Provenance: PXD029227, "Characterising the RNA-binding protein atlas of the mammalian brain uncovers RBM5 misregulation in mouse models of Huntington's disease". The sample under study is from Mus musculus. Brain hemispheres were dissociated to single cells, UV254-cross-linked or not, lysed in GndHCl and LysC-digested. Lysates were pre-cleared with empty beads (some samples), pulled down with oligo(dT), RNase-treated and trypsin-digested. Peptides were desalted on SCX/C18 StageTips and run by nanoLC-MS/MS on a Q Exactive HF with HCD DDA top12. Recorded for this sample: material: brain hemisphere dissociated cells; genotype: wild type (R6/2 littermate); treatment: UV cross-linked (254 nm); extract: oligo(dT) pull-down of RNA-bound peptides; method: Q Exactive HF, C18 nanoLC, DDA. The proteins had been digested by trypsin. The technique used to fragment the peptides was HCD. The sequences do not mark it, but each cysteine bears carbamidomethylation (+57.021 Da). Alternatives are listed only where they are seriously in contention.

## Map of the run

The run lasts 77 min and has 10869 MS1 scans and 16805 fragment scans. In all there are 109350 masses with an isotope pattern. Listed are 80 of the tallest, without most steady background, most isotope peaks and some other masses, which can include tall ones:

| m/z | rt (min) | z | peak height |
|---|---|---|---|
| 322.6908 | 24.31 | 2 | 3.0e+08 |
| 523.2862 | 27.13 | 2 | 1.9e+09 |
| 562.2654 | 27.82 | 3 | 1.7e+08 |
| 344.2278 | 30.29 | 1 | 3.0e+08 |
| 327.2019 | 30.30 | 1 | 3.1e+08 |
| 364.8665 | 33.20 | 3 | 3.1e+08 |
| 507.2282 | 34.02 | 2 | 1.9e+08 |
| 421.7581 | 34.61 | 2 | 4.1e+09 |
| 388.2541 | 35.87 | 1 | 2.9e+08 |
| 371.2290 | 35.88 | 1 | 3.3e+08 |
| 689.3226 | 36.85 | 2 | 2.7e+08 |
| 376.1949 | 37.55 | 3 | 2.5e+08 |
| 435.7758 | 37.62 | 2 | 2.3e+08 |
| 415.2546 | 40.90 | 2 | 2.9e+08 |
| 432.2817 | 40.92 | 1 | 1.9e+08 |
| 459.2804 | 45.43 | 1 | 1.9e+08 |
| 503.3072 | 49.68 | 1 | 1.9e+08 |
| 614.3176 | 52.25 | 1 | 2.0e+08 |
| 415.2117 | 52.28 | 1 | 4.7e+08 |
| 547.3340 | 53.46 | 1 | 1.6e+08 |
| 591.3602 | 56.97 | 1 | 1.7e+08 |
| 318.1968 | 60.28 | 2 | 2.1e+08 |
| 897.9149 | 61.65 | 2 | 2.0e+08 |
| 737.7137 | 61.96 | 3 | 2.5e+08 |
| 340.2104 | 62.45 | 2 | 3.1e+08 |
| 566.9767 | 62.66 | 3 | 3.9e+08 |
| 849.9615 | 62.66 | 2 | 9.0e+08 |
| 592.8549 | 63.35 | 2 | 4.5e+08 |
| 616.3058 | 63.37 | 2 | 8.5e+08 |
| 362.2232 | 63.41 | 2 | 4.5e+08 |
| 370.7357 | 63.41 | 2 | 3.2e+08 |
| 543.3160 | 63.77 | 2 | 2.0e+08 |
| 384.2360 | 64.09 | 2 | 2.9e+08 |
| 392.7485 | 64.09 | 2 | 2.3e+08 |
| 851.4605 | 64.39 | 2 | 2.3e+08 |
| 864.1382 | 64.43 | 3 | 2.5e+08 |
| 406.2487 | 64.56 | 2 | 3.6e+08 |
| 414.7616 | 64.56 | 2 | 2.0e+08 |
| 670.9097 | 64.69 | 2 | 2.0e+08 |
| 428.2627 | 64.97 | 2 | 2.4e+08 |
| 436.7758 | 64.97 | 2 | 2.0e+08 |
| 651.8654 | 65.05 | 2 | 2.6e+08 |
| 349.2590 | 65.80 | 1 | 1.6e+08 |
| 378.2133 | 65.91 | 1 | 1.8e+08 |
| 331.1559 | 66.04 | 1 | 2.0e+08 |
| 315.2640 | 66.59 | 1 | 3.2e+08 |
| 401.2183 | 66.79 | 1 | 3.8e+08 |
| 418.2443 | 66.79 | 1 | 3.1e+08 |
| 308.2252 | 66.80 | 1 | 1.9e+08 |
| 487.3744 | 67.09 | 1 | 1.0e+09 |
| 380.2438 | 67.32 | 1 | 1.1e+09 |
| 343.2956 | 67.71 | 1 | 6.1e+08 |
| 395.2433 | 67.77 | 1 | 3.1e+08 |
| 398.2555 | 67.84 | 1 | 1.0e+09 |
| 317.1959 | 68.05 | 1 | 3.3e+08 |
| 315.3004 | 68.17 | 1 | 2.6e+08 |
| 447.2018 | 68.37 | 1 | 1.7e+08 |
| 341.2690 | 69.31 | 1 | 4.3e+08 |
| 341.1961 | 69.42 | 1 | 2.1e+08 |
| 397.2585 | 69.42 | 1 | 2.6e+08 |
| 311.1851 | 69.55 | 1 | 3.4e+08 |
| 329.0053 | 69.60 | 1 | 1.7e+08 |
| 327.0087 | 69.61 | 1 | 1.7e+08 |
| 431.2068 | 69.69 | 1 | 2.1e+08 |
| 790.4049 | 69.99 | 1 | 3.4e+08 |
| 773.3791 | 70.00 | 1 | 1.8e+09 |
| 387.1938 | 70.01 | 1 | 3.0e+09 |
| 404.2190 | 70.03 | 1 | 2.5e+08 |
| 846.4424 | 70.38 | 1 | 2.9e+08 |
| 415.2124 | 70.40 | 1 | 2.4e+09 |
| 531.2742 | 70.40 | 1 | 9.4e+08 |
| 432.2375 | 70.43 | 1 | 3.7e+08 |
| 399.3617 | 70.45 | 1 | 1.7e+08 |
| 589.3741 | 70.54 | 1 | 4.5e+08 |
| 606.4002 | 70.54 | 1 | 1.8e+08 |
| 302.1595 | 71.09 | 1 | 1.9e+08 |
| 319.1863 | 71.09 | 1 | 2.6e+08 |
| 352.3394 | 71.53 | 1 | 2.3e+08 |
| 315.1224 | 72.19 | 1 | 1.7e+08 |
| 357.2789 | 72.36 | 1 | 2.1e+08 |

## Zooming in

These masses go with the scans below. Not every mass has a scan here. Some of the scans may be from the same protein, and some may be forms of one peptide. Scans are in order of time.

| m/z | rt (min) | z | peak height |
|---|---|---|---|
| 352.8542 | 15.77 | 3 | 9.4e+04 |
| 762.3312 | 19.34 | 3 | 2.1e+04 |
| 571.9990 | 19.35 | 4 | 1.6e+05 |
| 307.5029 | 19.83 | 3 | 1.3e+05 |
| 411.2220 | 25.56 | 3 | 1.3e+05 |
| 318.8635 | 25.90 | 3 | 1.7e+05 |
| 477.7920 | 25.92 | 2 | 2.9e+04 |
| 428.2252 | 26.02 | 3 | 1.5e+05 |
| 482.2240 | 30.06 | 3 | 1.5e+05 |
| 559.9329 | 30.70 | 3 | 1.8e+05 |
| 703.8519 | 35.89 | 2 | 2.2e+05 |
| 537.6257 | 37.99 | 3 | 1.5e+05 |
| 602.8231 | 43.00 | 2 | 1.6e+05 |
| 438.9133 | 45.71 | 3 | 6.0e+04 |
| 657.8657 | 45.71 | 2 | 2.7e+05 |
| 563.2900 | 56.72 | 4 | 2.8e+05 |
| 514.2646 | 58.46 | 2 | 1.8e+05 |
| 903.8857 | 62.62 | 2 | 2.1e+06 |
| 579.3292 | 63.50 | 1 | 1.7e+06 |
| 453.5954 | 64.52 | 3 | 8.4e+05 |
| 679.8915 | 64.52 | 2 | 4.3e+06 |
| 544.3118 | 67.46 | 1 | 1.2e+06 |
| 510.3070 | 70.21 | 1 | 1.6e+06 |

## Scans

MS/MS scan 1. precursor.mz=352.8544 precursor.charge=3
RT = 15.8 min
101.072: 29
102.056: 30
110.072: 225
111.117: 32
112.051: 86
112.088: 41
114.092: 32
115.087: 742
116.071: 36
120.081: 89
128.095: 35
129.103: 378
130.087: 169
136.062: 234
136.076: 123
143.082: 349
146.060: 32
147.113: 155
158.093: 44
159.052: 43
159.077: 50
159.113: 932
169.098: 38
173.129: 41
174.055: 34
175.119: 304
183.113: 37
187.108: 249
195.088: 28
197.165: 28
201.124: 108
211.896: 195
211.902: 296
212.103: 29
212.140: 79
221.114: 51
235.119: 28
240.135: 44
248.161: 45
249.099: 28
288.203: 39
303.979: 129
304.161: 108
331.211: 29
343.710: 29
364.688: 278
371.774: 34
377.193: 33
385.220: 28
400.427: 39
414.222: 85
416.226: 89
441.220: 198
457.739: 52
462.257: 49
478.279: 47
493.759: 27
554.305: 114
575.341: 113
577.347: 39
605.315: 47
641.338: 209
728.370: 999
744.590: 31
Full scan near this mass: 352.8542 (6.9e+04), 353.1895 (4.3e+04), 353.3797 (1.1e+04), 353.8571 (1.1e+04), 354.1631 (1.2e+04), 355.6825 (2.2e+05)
Ions assigned: y1 175.119, y2 304.161, y3 441.220, y3(2+) 221.114, y4 554.305, y5 641.338, y6 728.370, y6(2+) 364.688, y7(2+) 414.222, y8(2+) 457.739, b2 143.082, y1-NH3 158.093, b3-H2O 212.103, a2 115.087, internal AS 159.077, internal SV-CO 159.113, internal SV-H2O 169.098, internal SL-CO 173.129, internal SL-H2O 183.113, internal SV 187.108, internal SL 201.124, immonium E 102.056, immonium H 110.072, immonium R-NH3 112.088
What it could be:
1. AASVSSLHER | very high
Protein: Kinesin-like protein KIF1A (Kif1a, P33173)

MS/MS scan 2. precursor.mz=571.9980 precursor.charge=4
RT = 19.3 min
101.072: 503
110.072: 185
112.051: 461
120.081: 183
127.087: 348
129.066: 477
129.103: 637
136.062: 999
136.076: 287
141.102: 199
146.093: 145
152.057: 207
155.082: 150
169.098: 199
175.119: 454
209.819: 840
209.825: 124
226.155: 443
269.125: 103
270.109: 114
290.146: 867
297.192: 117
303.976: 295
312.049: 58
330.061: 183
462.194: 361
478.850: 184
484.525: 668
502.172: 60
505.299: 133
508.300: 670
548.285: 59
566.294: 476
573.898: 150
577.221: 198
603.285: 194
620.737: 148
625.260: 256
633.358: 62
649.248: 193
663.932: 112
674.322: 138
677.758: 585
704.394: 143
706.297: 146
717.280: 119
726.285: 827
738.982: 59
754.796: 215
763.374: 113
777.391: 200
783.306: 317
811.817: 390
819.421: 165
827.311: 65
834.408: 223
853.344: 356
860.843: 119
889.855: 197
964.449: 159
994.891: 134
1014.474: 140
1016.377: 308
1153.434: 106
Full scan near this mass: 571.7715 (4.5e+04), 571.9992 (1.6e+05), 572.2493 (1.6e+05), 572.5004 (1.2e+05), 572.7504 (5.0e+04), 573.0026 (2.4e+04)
Ions assigned: y1 175.119, y2 290.146, y4 462.194, y5 625.260, y8 853.344, y9 1016.377, y10 1153.434, y10(2+) 577.221, y11(2+) 620.737, y12(2+) 649.248, y13(2+) 677.758, y14(2+) 726.285, y14(3+) 484.525, y15(2+) 754.796, y16(2+) 783.306, y17(2+) 811.817, y18(3+) 573.898, y21(2+) 994.891, y22(3+) 706.297, b2 169.098, b3 297.192, b6 566.294, b9 777.391, b10 834.408, y14-H2O(2+) 717.280, b6-H2O 548.285, a2 141.102, internal GP-CO 127.087, internal GP 155.082, internal PK 226.155, internal GPGG 269.125, internal PDG 270.109, immonium H 110.072, immonium Y 136.076
What it could be:
1. APKPDGPGGGPGGSHM(+31.99)GGNYGDDR | high
Protein: RNA-binding protein FUS (Fus, P56959)

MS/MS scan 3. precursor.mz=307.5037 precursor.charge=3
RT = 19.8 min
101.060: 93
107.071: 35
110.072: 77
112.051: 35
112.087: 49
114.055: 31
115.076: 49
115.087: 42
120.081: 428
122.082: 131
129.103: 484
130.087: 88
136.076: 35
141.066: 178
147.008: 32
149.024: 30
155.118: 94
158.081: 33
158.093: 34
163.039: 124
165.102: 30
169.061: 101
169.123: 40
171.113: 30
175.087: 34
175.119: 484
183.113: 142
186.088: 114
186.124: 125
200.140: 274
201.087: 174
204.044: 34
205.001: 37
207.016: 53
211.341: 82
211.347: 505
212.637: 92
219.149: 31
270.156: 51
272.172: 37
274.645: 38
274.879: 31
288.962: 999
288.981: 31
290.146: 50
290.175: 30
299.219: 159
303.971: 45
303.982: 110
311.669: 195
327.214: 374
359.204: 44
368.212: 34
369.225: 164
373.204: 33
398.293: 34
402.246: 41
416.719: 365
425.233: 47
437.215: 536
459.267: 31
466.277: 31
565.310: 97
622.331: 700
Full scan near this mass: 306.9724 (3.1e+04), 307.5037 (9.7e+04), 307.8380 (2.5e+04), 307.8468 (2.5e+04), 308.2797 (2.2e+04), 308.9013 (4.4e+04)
Ions assigned: y1 175.119, y2 290.146, y3 437.215, y4 565.310, y5 622.331, y5(2+) 311.669, y6(2+) 368.212, y7(2+) 425.233, b2 186.088, y4-NH3(2+) 274.645, y6-H2O(2+) 359.204, y7-NH3(2+) 416.719, b2-NH3 169.061, b5-H2O 466.277, a2 158.093, immonium R-NH3 112.087, immonium F 120.081
What it could be:
1. ANIGKFDR | very high
Protein: Thiopurine S-methyltransferase (Tpmt, O55060)

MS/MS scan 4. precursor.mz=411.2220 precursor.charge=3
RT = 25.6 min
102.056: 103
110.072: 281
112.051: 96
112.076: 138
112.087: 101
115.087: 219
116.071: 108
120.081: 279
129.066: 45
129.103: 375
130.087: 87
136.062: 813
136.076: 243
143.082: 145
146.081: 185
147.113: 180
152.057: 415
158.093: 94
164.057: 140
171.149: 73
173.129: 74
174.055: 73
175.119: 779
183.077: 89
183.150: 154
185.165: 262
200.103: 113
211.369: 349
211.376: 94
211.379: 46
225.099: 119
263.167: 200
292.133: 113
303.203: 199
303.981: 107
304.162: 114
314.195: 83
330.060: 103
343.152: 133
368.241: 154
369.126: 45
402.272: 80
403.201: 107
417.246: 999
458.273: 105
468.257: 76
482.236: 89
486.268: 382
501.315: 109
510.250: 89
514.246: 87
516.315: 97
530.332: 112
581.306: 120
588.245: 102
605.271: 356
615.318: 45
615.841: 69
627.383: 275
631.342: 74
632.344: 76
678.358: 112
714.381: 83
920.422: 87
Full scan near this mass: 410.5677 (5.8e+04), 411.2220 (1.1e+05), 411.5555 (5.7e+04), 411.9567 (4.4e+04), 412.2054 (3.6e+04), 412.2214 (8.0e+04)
Ions assigned: y1 175.119, y2 304.162, y3 417.246, y4 530.332, y5 627.383, y5(2+) 314.195, b2 200.103, b5 605.271, y1-NH3 158.093, b2-NH3 183.077, b5-NH3 588.245, b6-NH3(2+) 343.152, immonium E 102.056, immonium R-NH3 112.087
What it could be:
1. AQM(+31.99)KNPILER | high
Protein: Syntaxin-binding protein 1 (Stxbp1, O08599)

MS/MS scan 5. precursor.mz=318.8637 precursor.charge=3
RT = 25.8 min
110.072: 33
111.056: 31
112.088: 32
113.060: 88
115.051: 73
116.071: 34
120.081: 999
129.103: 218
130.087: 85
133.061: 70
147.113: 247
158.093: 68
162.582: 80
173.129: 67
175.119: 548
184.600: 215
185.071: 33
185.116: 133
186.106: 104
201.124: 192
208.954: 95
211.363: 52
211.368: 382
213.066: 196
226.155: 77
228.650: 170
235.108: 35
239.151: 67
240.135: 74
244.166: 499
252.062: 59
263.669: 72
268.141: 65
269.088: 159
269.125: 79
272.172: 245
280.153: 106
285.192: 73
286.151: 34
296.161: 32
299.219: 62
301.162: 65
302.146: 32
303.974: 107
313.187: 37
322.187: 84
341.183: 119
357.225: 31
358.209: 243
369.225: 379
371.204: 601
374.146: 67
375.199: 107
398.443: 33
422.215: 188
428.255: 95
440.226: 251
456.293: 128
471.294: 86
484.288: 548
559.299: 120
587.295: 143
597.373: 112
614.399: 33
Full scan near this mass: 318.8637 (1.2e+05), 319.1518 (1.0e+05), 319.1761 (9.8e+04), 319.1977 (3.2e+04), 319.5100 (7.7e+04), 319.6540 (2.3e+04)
Ions assigned: y1 147.113, y2 244.166, y3 358.209, y4 471.294, y7(2+) 428.255, b3 371.204, b3(2+) 186.106, b4 484.288, b5 597.373, y1-H2O 129.103, y1-NH3 130.087, y2-H2O 226.155, y3-NH3 341.183, b2-NH3 239.151, a4 456.293, parent-NH3(3+) 313.187, immonium R-NH3 112.088
What it could be:
1. VRDLLNPK | very high
Protein: Kinesin-like protein KIF1A (Kif1a, P33173) (or a close relative)

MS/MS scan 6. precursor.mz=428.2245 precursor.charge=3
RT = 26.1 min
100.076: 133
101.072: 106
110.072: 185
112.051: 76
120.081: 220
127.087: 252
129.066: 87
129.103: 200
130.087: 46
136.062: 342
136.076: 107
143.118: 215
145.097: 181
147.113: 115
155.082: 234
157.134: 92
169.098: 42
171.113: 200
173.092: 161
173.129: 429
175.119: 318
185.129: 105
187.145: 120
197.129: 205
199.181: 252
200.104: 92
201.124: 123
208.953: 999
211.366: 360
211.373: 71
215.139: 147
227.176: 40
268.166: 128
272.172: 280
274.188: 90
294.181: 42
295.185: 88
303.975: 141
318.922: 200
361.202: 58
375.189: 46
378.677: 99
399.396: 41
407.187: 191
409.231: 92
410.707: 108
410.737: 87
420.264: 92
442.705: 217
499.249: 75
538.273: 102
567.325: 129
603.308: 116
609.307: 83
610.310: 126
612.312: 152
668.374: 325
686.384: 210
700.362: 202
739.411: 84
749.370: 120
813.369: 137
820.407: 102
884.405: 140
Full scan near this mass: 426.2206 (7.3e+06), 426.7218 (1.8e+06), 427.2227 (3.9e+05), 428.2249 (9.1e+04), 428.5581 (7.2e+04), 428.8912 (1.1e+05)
Ions assigned: y1 175.119, y2 272.172, y3 409.231, y4 538.273, y6(2+) 378.677, y7 813.369, y7(2+) 407.187, y8 884.405, y8(2+) 442.705, y9(2+) 499.249, b2 173.092, y7-CH4SO 749.370, y7-CH4SO(2+) 375.189, y8-CH4SO 820.407, y8-CH4SO(2+) 410.707, b2-H2O 155.082, b3-H2O 268.166, a2 145.097, internal AGA 200.104, immonium H 110.072
What it could be:
1. ATLIAGAM(+15.99)EHPR | very high
Protein: Low-density lipoprotein receptor-related protein 1B (Lrp1b, Q9JI18)

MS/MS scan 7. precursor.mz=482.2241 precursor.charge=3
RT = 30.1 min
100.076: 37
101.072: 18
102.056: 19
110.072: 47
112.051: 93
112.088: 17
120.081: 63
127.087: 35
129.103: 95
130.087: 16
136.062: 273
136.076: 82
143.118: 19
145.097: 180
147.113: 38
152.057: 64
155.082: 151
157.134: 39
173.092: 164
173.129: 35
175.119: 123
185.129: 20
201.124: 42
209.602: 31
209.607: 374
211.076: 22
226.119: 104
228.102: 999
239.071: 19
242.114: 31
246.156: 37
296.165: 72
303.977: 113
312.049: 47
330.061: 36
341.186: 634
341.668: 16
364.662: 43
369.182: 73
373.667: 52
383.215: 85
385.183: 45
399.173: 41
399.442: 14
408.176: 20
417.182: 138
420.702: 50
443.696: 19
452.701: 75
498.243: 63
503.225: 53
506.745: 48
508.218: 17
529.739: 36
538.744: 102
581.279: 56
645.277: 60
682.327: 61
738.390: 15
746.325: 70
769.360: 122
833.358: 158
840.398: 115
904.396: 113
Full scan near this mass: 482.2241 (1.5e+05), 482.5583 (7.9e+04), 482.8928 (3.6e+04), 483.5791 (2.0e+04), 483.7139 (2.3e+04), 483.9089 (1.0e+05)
Ions assigned: none
What it could be: no peptide assigned

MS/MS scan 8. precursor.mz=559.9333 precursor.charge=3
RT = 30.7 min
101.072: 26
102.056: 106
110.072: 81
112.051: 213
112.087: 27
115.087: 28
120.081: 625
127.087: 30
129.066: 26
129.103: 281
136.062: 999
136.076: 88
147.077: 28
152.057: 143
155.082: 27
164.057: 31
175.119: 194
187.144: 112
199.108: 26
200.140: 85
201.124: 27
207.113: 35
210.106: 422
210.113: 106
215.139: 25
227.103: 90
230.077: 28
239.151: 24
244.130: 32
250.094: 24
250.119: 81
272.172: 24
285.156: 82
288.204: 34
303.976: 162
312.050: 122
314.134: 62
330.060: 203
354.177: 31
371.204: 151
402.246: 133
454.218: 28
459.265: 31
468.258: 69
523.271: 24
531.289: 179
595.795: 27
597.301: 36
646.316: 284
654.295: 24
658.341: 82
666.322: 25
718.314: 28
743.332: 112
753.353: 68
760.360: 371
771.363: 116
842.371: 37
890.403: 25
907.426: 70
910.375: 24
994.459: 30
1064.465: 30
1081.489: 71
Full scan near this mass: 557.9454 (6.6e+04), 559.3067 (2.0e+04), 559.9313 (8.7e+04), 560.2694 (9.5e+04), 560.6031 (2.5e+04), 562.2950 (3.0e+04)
Ions assigned: y1 175.119, y2 288.204, y3 402.246, y4 531.289, y5 646.316, y6 760.360, y7 907.426, y7(2+) 454.218, y8 994.459, y9 1081.489, y11(2+) 654.295, b2 200.140, b4 371.204, b5 468.258, b6 597.301, b8 771.363, y6-NH3 743.332, y7-NH3 890.403, y9-NH3 1064.465, b3-H2O 239.151, b4-NH3 354.177, b7-H2O 666.322, b8-H2O 753.353, internal PE-CO 199.108, internal PE 227.103, internal ND 230.077, internal PES 314.134, immonium E 102.056, immonium R-NH3 112.087, immonium F 120.081
What it could be:
1. AKGNPESSFNDENLR | very high
Protein: Cytochrome P450 (Cyp2d22, Q9JKY7)

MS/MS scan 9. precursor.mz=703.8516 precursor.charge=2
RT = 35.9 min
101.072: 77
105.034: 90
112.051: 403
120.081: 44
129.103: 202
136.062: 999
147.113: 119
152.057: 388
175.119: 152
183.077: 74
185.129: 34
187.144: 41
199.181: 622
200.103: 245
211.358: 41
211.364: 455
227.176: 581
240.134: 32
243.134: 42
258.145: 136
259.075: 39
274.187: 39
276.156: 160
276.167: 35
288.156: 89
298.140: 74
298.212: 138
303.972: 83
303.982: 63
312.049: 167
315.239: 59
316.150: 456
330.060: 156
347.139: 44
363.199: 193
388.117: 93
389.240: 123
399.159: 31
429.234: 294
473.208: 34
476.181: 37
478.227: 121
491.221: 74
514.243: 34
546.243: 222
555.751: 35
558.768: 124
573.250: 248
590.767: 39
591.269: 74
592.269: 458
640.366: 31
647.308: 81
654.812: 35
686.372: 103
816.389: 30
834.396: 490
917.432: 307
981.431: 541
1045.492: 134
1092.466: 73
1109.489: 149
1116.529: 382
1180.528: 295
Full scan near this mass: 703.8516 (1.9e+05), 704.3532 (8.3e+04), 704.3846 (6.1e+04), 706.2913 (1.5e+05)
Ions assigned: y1 175.119, y2 276.167, y3 363.199, y4 478.227, y5 592.269, y7 834.396, y8 981.431, y8(2+) 491.221, y9 1109.489, y10 1180.528, y10(2+) 590.767, y11(2+) 647.308, b2 227.176, b3 298.212, y7-H2O 816.389, y8-CH4SO 917.432, y9-CH4SO 1045.492, y9-NH3 1092.466, y9-H2O(2+) 546.243, y10-CH4SO 1116.529, y10-CH4SO(2+) 558.768, a2 199.181, internal AQM(+15.99) 347.139, internal AQM(+15.99)E 476.181, immonium Q 101.072
What it could be:
1. LLAQM(+15.99)EINDSTR | very high
Protein: Neurobeachin (Nbea, Q9EPN1)

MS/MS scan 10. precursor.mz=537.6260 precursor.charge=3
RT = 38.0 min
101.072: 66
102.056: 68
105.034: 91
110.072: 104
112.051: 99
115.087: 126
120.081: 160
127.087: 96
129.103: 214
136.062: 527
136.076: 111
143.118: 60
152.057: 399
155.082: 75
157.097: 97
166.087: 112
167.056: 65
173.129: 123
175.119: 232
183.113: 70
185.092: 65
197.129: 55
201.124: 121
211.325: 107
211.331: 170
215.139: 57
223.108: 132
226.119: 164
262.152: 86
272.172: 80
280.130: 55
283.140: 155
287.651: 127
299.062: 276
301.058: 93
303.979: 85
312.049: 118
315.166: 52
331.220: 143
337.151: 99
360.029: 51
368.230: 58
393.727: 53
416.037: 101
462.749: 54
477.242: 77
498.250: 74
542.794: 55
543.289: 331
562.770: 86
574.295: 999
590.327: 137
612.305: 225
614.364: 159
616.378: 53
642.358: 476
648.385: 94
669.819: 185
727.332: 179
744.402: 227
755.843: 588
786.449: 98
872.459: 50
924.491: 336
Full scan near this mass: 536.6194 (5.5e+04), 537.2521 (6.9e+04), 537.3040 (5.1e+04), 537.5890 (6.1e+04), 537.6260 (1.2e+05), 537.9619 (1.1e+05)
Ions assigned: y1 175.119, y4 477.242, y5 574.295, y5(2+) 287.651, y7 744.402, y8 872.459, b5 543.289, b6 642.358, b9 924.491, b9(2+) 462.749, a6 614.364, internal PQG 283.140, immonium Q 101.072, immonium E 102.056
What it could be:
1. RGLSEVPQGIPSNTR | very high
Protein: Leucine-rich repeat-containing protein 4 (Lrrc4, Q99PH1)

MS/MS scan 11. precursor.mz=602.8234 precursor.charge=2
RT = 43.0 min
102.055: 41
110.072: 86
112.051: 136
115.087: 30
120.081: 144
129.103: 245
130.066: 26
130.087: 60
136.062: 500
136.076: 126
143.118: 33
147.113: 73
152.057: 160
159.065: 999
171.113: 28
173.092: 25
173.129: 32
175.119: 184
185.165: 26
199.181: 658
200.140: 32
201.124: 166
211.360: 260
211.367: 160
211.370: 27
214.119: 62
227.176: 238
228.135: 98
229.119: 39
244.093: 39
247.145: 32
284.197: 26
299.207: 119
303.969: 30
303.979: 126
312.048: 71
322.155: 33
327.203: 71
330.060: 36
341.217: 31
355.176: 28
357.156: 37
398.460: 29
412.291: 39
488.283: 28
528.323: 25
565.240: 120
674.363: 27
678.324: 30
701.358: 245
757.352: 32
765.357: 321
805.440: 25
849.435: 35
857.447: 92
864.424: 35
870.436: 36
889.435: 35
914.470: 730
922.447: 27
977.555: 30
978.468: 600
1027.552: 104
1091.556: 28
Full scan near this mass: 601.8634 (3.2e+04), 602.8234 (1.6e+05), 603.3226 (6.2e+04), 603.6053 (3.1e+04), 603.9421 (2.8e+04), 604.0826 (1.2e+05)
Ions assigned: y1 175.119, y2 322.155, y4 565.240, y5 678.324, y6 765.357, y7 864.424, y9 978.468, y10 1091.556, b2 227.176, b3 284.197, b4 341.217, y6-CH4SO 701.358, y8-CH4SO 857.447, y9-CH4SO 914.470, y10-CH4SO 1027.552, a2 199.181, internal GGV 214.119, internal LGG 228.135, internal LGGV 327.203, immonium E 102.055
What it could be:
1. ILGGVSLNEM(+15.99)R | very high
Protein: Syntaxin-binding protein 1 (Stxbp1, O08599)

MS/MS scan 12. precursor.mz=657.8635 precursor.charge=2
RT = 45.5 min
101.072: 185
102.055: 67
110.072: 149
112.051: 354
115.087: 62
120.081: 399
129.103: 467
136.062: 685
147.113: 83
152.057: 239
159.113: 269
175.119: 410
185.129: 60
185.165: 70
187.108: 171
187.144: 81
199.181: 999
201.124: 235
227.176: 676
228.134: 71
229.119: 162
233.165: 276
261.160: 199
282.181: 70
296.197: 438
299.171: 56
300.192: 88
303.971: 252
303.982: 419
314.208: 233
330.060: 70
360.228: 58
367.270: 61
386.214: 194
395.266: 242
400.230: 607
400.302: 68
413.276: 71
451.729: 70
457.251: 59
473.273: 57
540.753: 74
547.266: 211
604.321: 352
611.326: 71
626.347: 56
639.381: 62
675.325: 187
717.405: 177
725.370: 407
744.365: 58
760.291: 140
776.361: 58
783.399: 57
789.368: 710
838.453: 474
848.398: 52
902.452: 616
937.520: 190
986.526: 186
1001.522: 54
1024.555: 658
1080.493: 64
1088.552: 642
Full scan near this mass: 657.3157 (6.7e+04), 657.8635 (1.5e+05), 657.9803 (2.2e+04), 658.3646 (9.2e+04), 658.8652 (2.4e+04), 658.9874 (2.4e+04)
Ions assigned: y1 175.119, y3 400.230, y4 547.266, y5 675.325, y6 789.368, y7 902.452, y7(2+) 451.729, y8 1001.522, y9 1088.552, b2 227.176, b3 314.208, b4 413.276, y5-CH4SO 611.326, y6-CH4SO 725.370, y7-CH4SO 838.453, y8-CH4SO 937.520, y9-CH4SO 1024.555, b3-H2O 296.197, b4-H2O 395.266, a2 199.181, internal SV-CO 159.113, internal SV 187.108, internal LS 201.124, internal LN 228.134, internal LSV-H2O 282.181, internal LSV 300.192, immonium Q 101.072
What it could be:
1. LLSVLNQM(+15.99)PQR | very high
Protein: Neurobeachin (Nbea, Q9EPN1)

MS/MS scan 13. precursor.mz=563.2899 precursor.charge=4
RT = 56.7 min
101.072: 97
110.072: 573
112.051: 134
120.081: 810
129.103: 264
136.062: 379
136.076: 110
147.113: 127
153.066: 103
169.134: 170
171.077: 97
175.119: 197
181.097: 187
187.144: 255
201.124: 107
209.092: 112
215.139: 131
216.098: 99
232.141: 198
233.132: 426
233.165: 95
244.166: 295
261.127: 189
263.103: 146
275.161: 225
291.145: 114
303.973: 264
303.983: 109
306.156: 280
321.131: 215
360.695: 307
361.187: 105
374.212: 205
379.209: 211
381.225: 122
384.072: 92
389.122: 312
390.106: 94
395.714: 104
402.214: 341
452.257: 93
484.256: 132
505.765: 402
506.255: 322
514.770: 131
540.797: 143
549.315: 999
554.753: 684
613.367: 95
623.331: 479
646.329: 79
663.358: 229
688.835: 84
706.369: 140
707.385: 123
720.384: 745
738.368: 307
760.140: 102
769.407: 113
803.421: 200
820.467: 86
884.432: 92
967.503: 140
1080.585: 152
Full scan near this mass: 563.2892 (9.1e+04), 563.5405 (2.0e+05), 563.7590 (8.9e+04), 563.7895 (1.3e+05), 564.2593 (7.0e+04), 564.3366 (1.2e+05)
Ions assigned: y1 147.113, y2 244.166, y3 381.225, y4 452.257, y5 549.315, y5(2+) 275.161, y6 663.358, b2 261.127, b3 374.212, b8 967.503, b8(2+) 484.256, b9 1080.585, b9(2+) 540.797, y1-H2O 129.103, y6-NH3 646.329, a2 233.132, internal PAH 306.156, immonium Q 101.072, immonium H 110.072, immonium F 120.081
What it could be:
1. M(+15.99)LINQHTLIFDGSTNPAHPK | very high
Protein: [Pyruvate dehydrogenase (acetyl-transferring)] kinase isozyme 2, mitochondrial (Pdk2, Q9JK42)

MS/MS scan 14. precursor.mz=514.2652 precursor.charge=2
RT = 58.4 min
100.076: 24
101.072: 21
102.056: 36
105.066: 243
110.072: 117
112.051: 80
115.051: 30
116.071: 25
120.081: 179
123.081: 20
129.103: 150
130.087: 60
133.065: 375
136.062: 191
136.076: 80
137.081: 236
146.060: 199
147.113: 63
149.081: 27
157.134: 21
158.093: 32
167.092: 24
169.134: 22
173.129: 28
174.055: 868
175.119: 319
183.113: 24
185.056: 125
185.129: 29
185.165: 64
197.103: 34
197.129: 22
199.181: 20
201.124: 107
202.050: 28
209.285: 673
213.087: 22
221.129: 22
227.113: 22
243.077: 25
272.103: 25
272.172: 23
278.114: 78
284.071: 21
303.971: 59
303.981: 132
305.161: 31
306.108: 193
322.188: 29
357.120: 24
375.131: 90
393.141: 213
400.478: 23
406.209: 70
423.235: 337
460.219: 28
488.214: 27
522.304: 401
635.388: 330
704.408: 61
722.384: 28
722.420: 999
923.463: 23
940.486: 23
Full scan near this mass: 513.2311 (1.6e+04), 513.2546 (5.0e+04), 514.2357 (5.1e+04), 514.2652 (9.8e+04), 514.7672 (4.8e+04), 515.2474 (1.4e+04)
Ions assigned: y1 175.119, y2 322.188, y3 423.235, y4 522.304, y5 635.388, y6 722.420, y7 940.486, b2 306.108, b3 393.141, y1-NH3 158.093, y2-NH3 305.161, y3-NH3 406.209, y6-H2O 704.408, y7-NH3 923.463, b3-H2O 375.131, b4-H2O 488.214, a2 278.114, internal SL-CO 173.129, internal SL-H2O 183.113, internal SL 201.124, immonium F 120.081
What it could be:
1. SW(+31.99)SLVTFR | high
Protein: Plectin (Plec, Q9QXS1)

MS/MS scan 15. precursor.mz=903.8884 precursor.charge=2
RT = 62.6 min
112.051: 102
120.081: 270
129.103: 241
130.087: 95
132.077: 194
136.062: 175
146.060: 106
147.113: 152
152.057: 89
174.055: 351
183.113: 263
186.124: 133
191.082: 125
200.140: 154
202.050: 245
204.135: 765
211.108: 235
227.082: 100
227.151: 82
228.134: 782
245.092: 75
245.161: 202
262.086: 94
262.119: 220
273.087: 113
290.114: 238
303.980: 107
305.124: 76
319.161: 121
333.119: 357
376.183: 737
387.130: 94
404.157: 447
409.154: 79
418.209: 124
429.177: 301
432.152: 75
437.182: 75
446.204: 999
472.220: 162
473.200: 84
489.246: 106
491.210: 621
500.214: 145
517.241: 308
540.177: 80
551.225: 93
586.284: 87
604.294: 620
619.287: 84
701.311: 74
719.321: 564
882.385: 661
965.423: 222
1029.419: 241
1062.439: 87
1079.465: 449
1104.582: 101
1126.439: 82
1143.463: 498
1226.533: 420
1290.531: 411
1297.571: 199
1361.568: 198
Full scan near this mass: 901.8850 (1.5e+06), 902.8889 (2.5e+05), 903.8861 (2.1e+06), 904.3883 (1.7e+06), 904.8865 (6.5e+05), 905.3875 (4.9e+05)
Ions assigned: y1 147.113, y2 204.135, y3 319.161, y4 376.183, y5 491.210, y6 604.294, y7 719.321, y8 882.385, y9 1029.419, y10 1143.463, y11 1290.531, y12 1361.568, b2 228.134, b3 446.204, b4 517.241, y1-H2O 129.103, y1-NH3 130.087, y2-H2O 186.124, y5-H2O 473.200, y6-H2O 586.284, y7-H2O 701.311, y9-CH4SO 965.423, y10-CH4SO 1079.465, y10-NH3 1126.439, y11-CH4SO 1226.533, y12-CH4SO 1297.571, b2-NH3 211.108, b3-NH3 429.177, b4-NH3 500.214, a2 200.140, a3 418.209, a4 489.246, internal NM(+15.99) 262.086, internal FN 262.119, internal W(+31.99)A 290.114, internal NW(+31.99)-CO 305.124, internal NW(+31.99) 333.119, internal NW(+31.99)A 404.157, internal FNM(+15.99) 409.154, internal W(+31.99)AF 437.182, internal NM(+15.99)YD 540.177, internal NW(+31.99)AF 551.225, immonium F 120.081
What it could be:
1. LNW(+31.99)AFNM(+15.99)YDLDGDGK | high
Protein: Visinin-like protein 1 (Vsnl1, P62761)

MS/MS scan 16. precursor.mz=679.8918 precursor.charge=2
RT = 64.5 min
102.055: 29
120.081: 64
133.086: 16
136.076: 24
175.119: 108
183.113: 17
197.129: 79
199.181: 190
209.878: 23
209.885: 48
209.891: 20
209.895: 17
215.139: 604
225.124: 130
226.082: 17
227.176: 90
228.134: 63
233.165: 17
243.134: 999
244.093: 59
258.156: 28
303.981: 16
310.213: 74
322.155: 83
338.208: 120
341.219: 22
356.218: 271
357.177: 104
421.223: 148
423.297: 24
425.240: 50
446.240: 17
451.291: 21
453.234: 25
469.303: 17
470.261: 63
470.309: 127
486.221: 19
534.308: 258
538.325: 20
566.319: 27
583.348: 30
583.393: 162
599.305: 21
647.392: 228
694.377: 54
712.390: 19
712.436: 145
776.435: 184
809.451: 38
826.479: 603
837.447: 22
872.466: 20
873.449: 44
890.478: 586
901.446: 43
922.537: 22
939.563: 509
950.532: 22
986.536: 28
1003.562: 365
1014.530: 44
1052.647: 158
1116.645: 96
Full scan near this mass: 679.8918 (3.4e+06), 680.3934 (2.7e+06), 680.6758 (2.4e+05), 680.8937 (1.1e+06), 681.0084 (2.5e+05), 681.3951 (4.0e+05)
Ions assigned: y1 175.119, y2 322.155, y3 421.223, y4 534.308, y5 647.392, y6 776.435, y7 890.478, y8 1003.562, y9 1116.645, b2 243.134, b3 356.218, b4 469.303, b5 583.348, b6 712.390, y2-CH4SO 258.156, y4-CH4SO 470.309, y5-CH4SO 583.393, y6-CH4SO 712.436, y7-CH4SO 826.479, y7-H2O 872.466, y7-NH3 873.449, y8-CH4SO 939.563, y8-NH3 986.536, y9-CH4SO 1052.647, b2-H2O 225.124, b3-H2O 338.208, b4-H2O 451.291, b5-NH3 566.319, b6-H2O 694.377, a1 102.055, a2 215.139, internal LI-CO 199.181, internal NE-H2O 226.082, internal LI 227.176, internal IN 228.134, internal NE 244.093, internal IIN 341.219, internal INE 357.177, internal IINE 470.261
What it could be:
1. ELIINEILVM(+15.99)R | very high
Protein: Serine/threonine-protein kinase PAK 1 (Pak1, O88643) (or a close relative)

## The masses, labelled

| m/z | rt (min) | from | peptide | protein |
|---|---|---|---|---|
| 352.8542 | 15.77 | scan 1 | AASVSSLHER | Kif1a |
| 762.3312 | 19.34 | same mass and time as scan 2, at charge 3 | APKPDGPGGGPGGSHM(+31.99)GGNYGDDR | Fus |
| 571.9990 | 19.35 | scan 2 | APKPDGPGGGPGGSHM(+31.99)GGNYGDDR | Fus |
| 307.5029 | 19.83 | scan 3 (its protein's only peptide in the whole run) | ANIGKFDR | Tpmt (rests on one peptide) |
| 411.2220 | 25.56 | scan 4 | AQM(+31.99)KNPILER | Stxbp1 |
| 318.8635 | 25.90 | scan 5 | VRDLLNPK | Kif1a (or a close relative) |
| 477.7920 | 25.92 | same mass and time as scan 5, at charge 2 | VRDLLNPK | Kif1a (or a close relative) |
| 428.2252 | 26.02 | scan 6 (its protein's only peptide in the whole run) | ATLIAGAM(+15.99)EHPR | Lrp1b (rests on one peptide) |
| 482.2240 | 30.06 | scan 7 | unknown | - |
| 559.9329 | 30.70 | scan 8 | AKGNPESSFNDENLR | Cyp2d22 |
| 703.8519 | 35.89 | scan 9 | LLAQM(+15.99)EINDSTR | Nbea |
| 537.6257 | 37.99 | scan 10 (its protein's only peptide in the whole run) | RGLSEVPQGIPSNTR | Lrrc4 (rests on one peptide) |
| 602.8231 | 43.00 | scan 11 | ILGGVSLNEM(+15.99)R | Stxbp1 |
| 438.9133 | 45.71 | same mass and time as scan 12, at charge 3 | LLSVLNQM(+15.99)PQR | Nbea |
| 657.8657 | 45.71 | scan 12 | LLSVLNQM(+15.99)PQR | Nbea |
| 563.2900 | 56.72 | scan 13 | M(+15.99)LINQHTLIFDGSTNPAHPK | Pdk2 |
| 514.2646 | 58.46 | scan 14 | SW(+31.99)SLVTFR | Plec |
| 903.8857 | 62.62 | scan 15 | LNW(+31.99)AFNM(+15.99)YDLDGDGK | Vsnl1 |
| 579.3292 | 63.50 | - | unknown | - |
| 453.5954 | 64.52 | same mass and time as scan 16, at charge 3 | ELIINEILVM(+15.99)R | Pak1 (or a close relative) |
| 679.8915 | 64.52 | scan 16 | ELIINEILVM(+15.99)R | Pak1 (or a close relative) |
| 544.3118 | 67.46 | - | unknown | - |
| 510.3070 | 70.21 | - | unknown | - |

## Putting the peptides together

- Scans 1 and 5: 2 peptides of Kinesin-like protein KIF1A (Kif1a, P33173). These scans cover residues 154-161 and 414-423 of its 1695 residues. 1 of the peptides could also come from a close relative.
- Scans 4 and 11: 2 peptides of Syntaxin-binding protein 1 (Stxbp1, O08599). These scans cover residues 162-171 and 541-551 of its 594 residues.
- Scans 9 and 12: 2 peptides of Neurobeachin (Nbea, Q9EPN1). These scans cover residues 206-216 and 2845-2856 of its 2936 residues.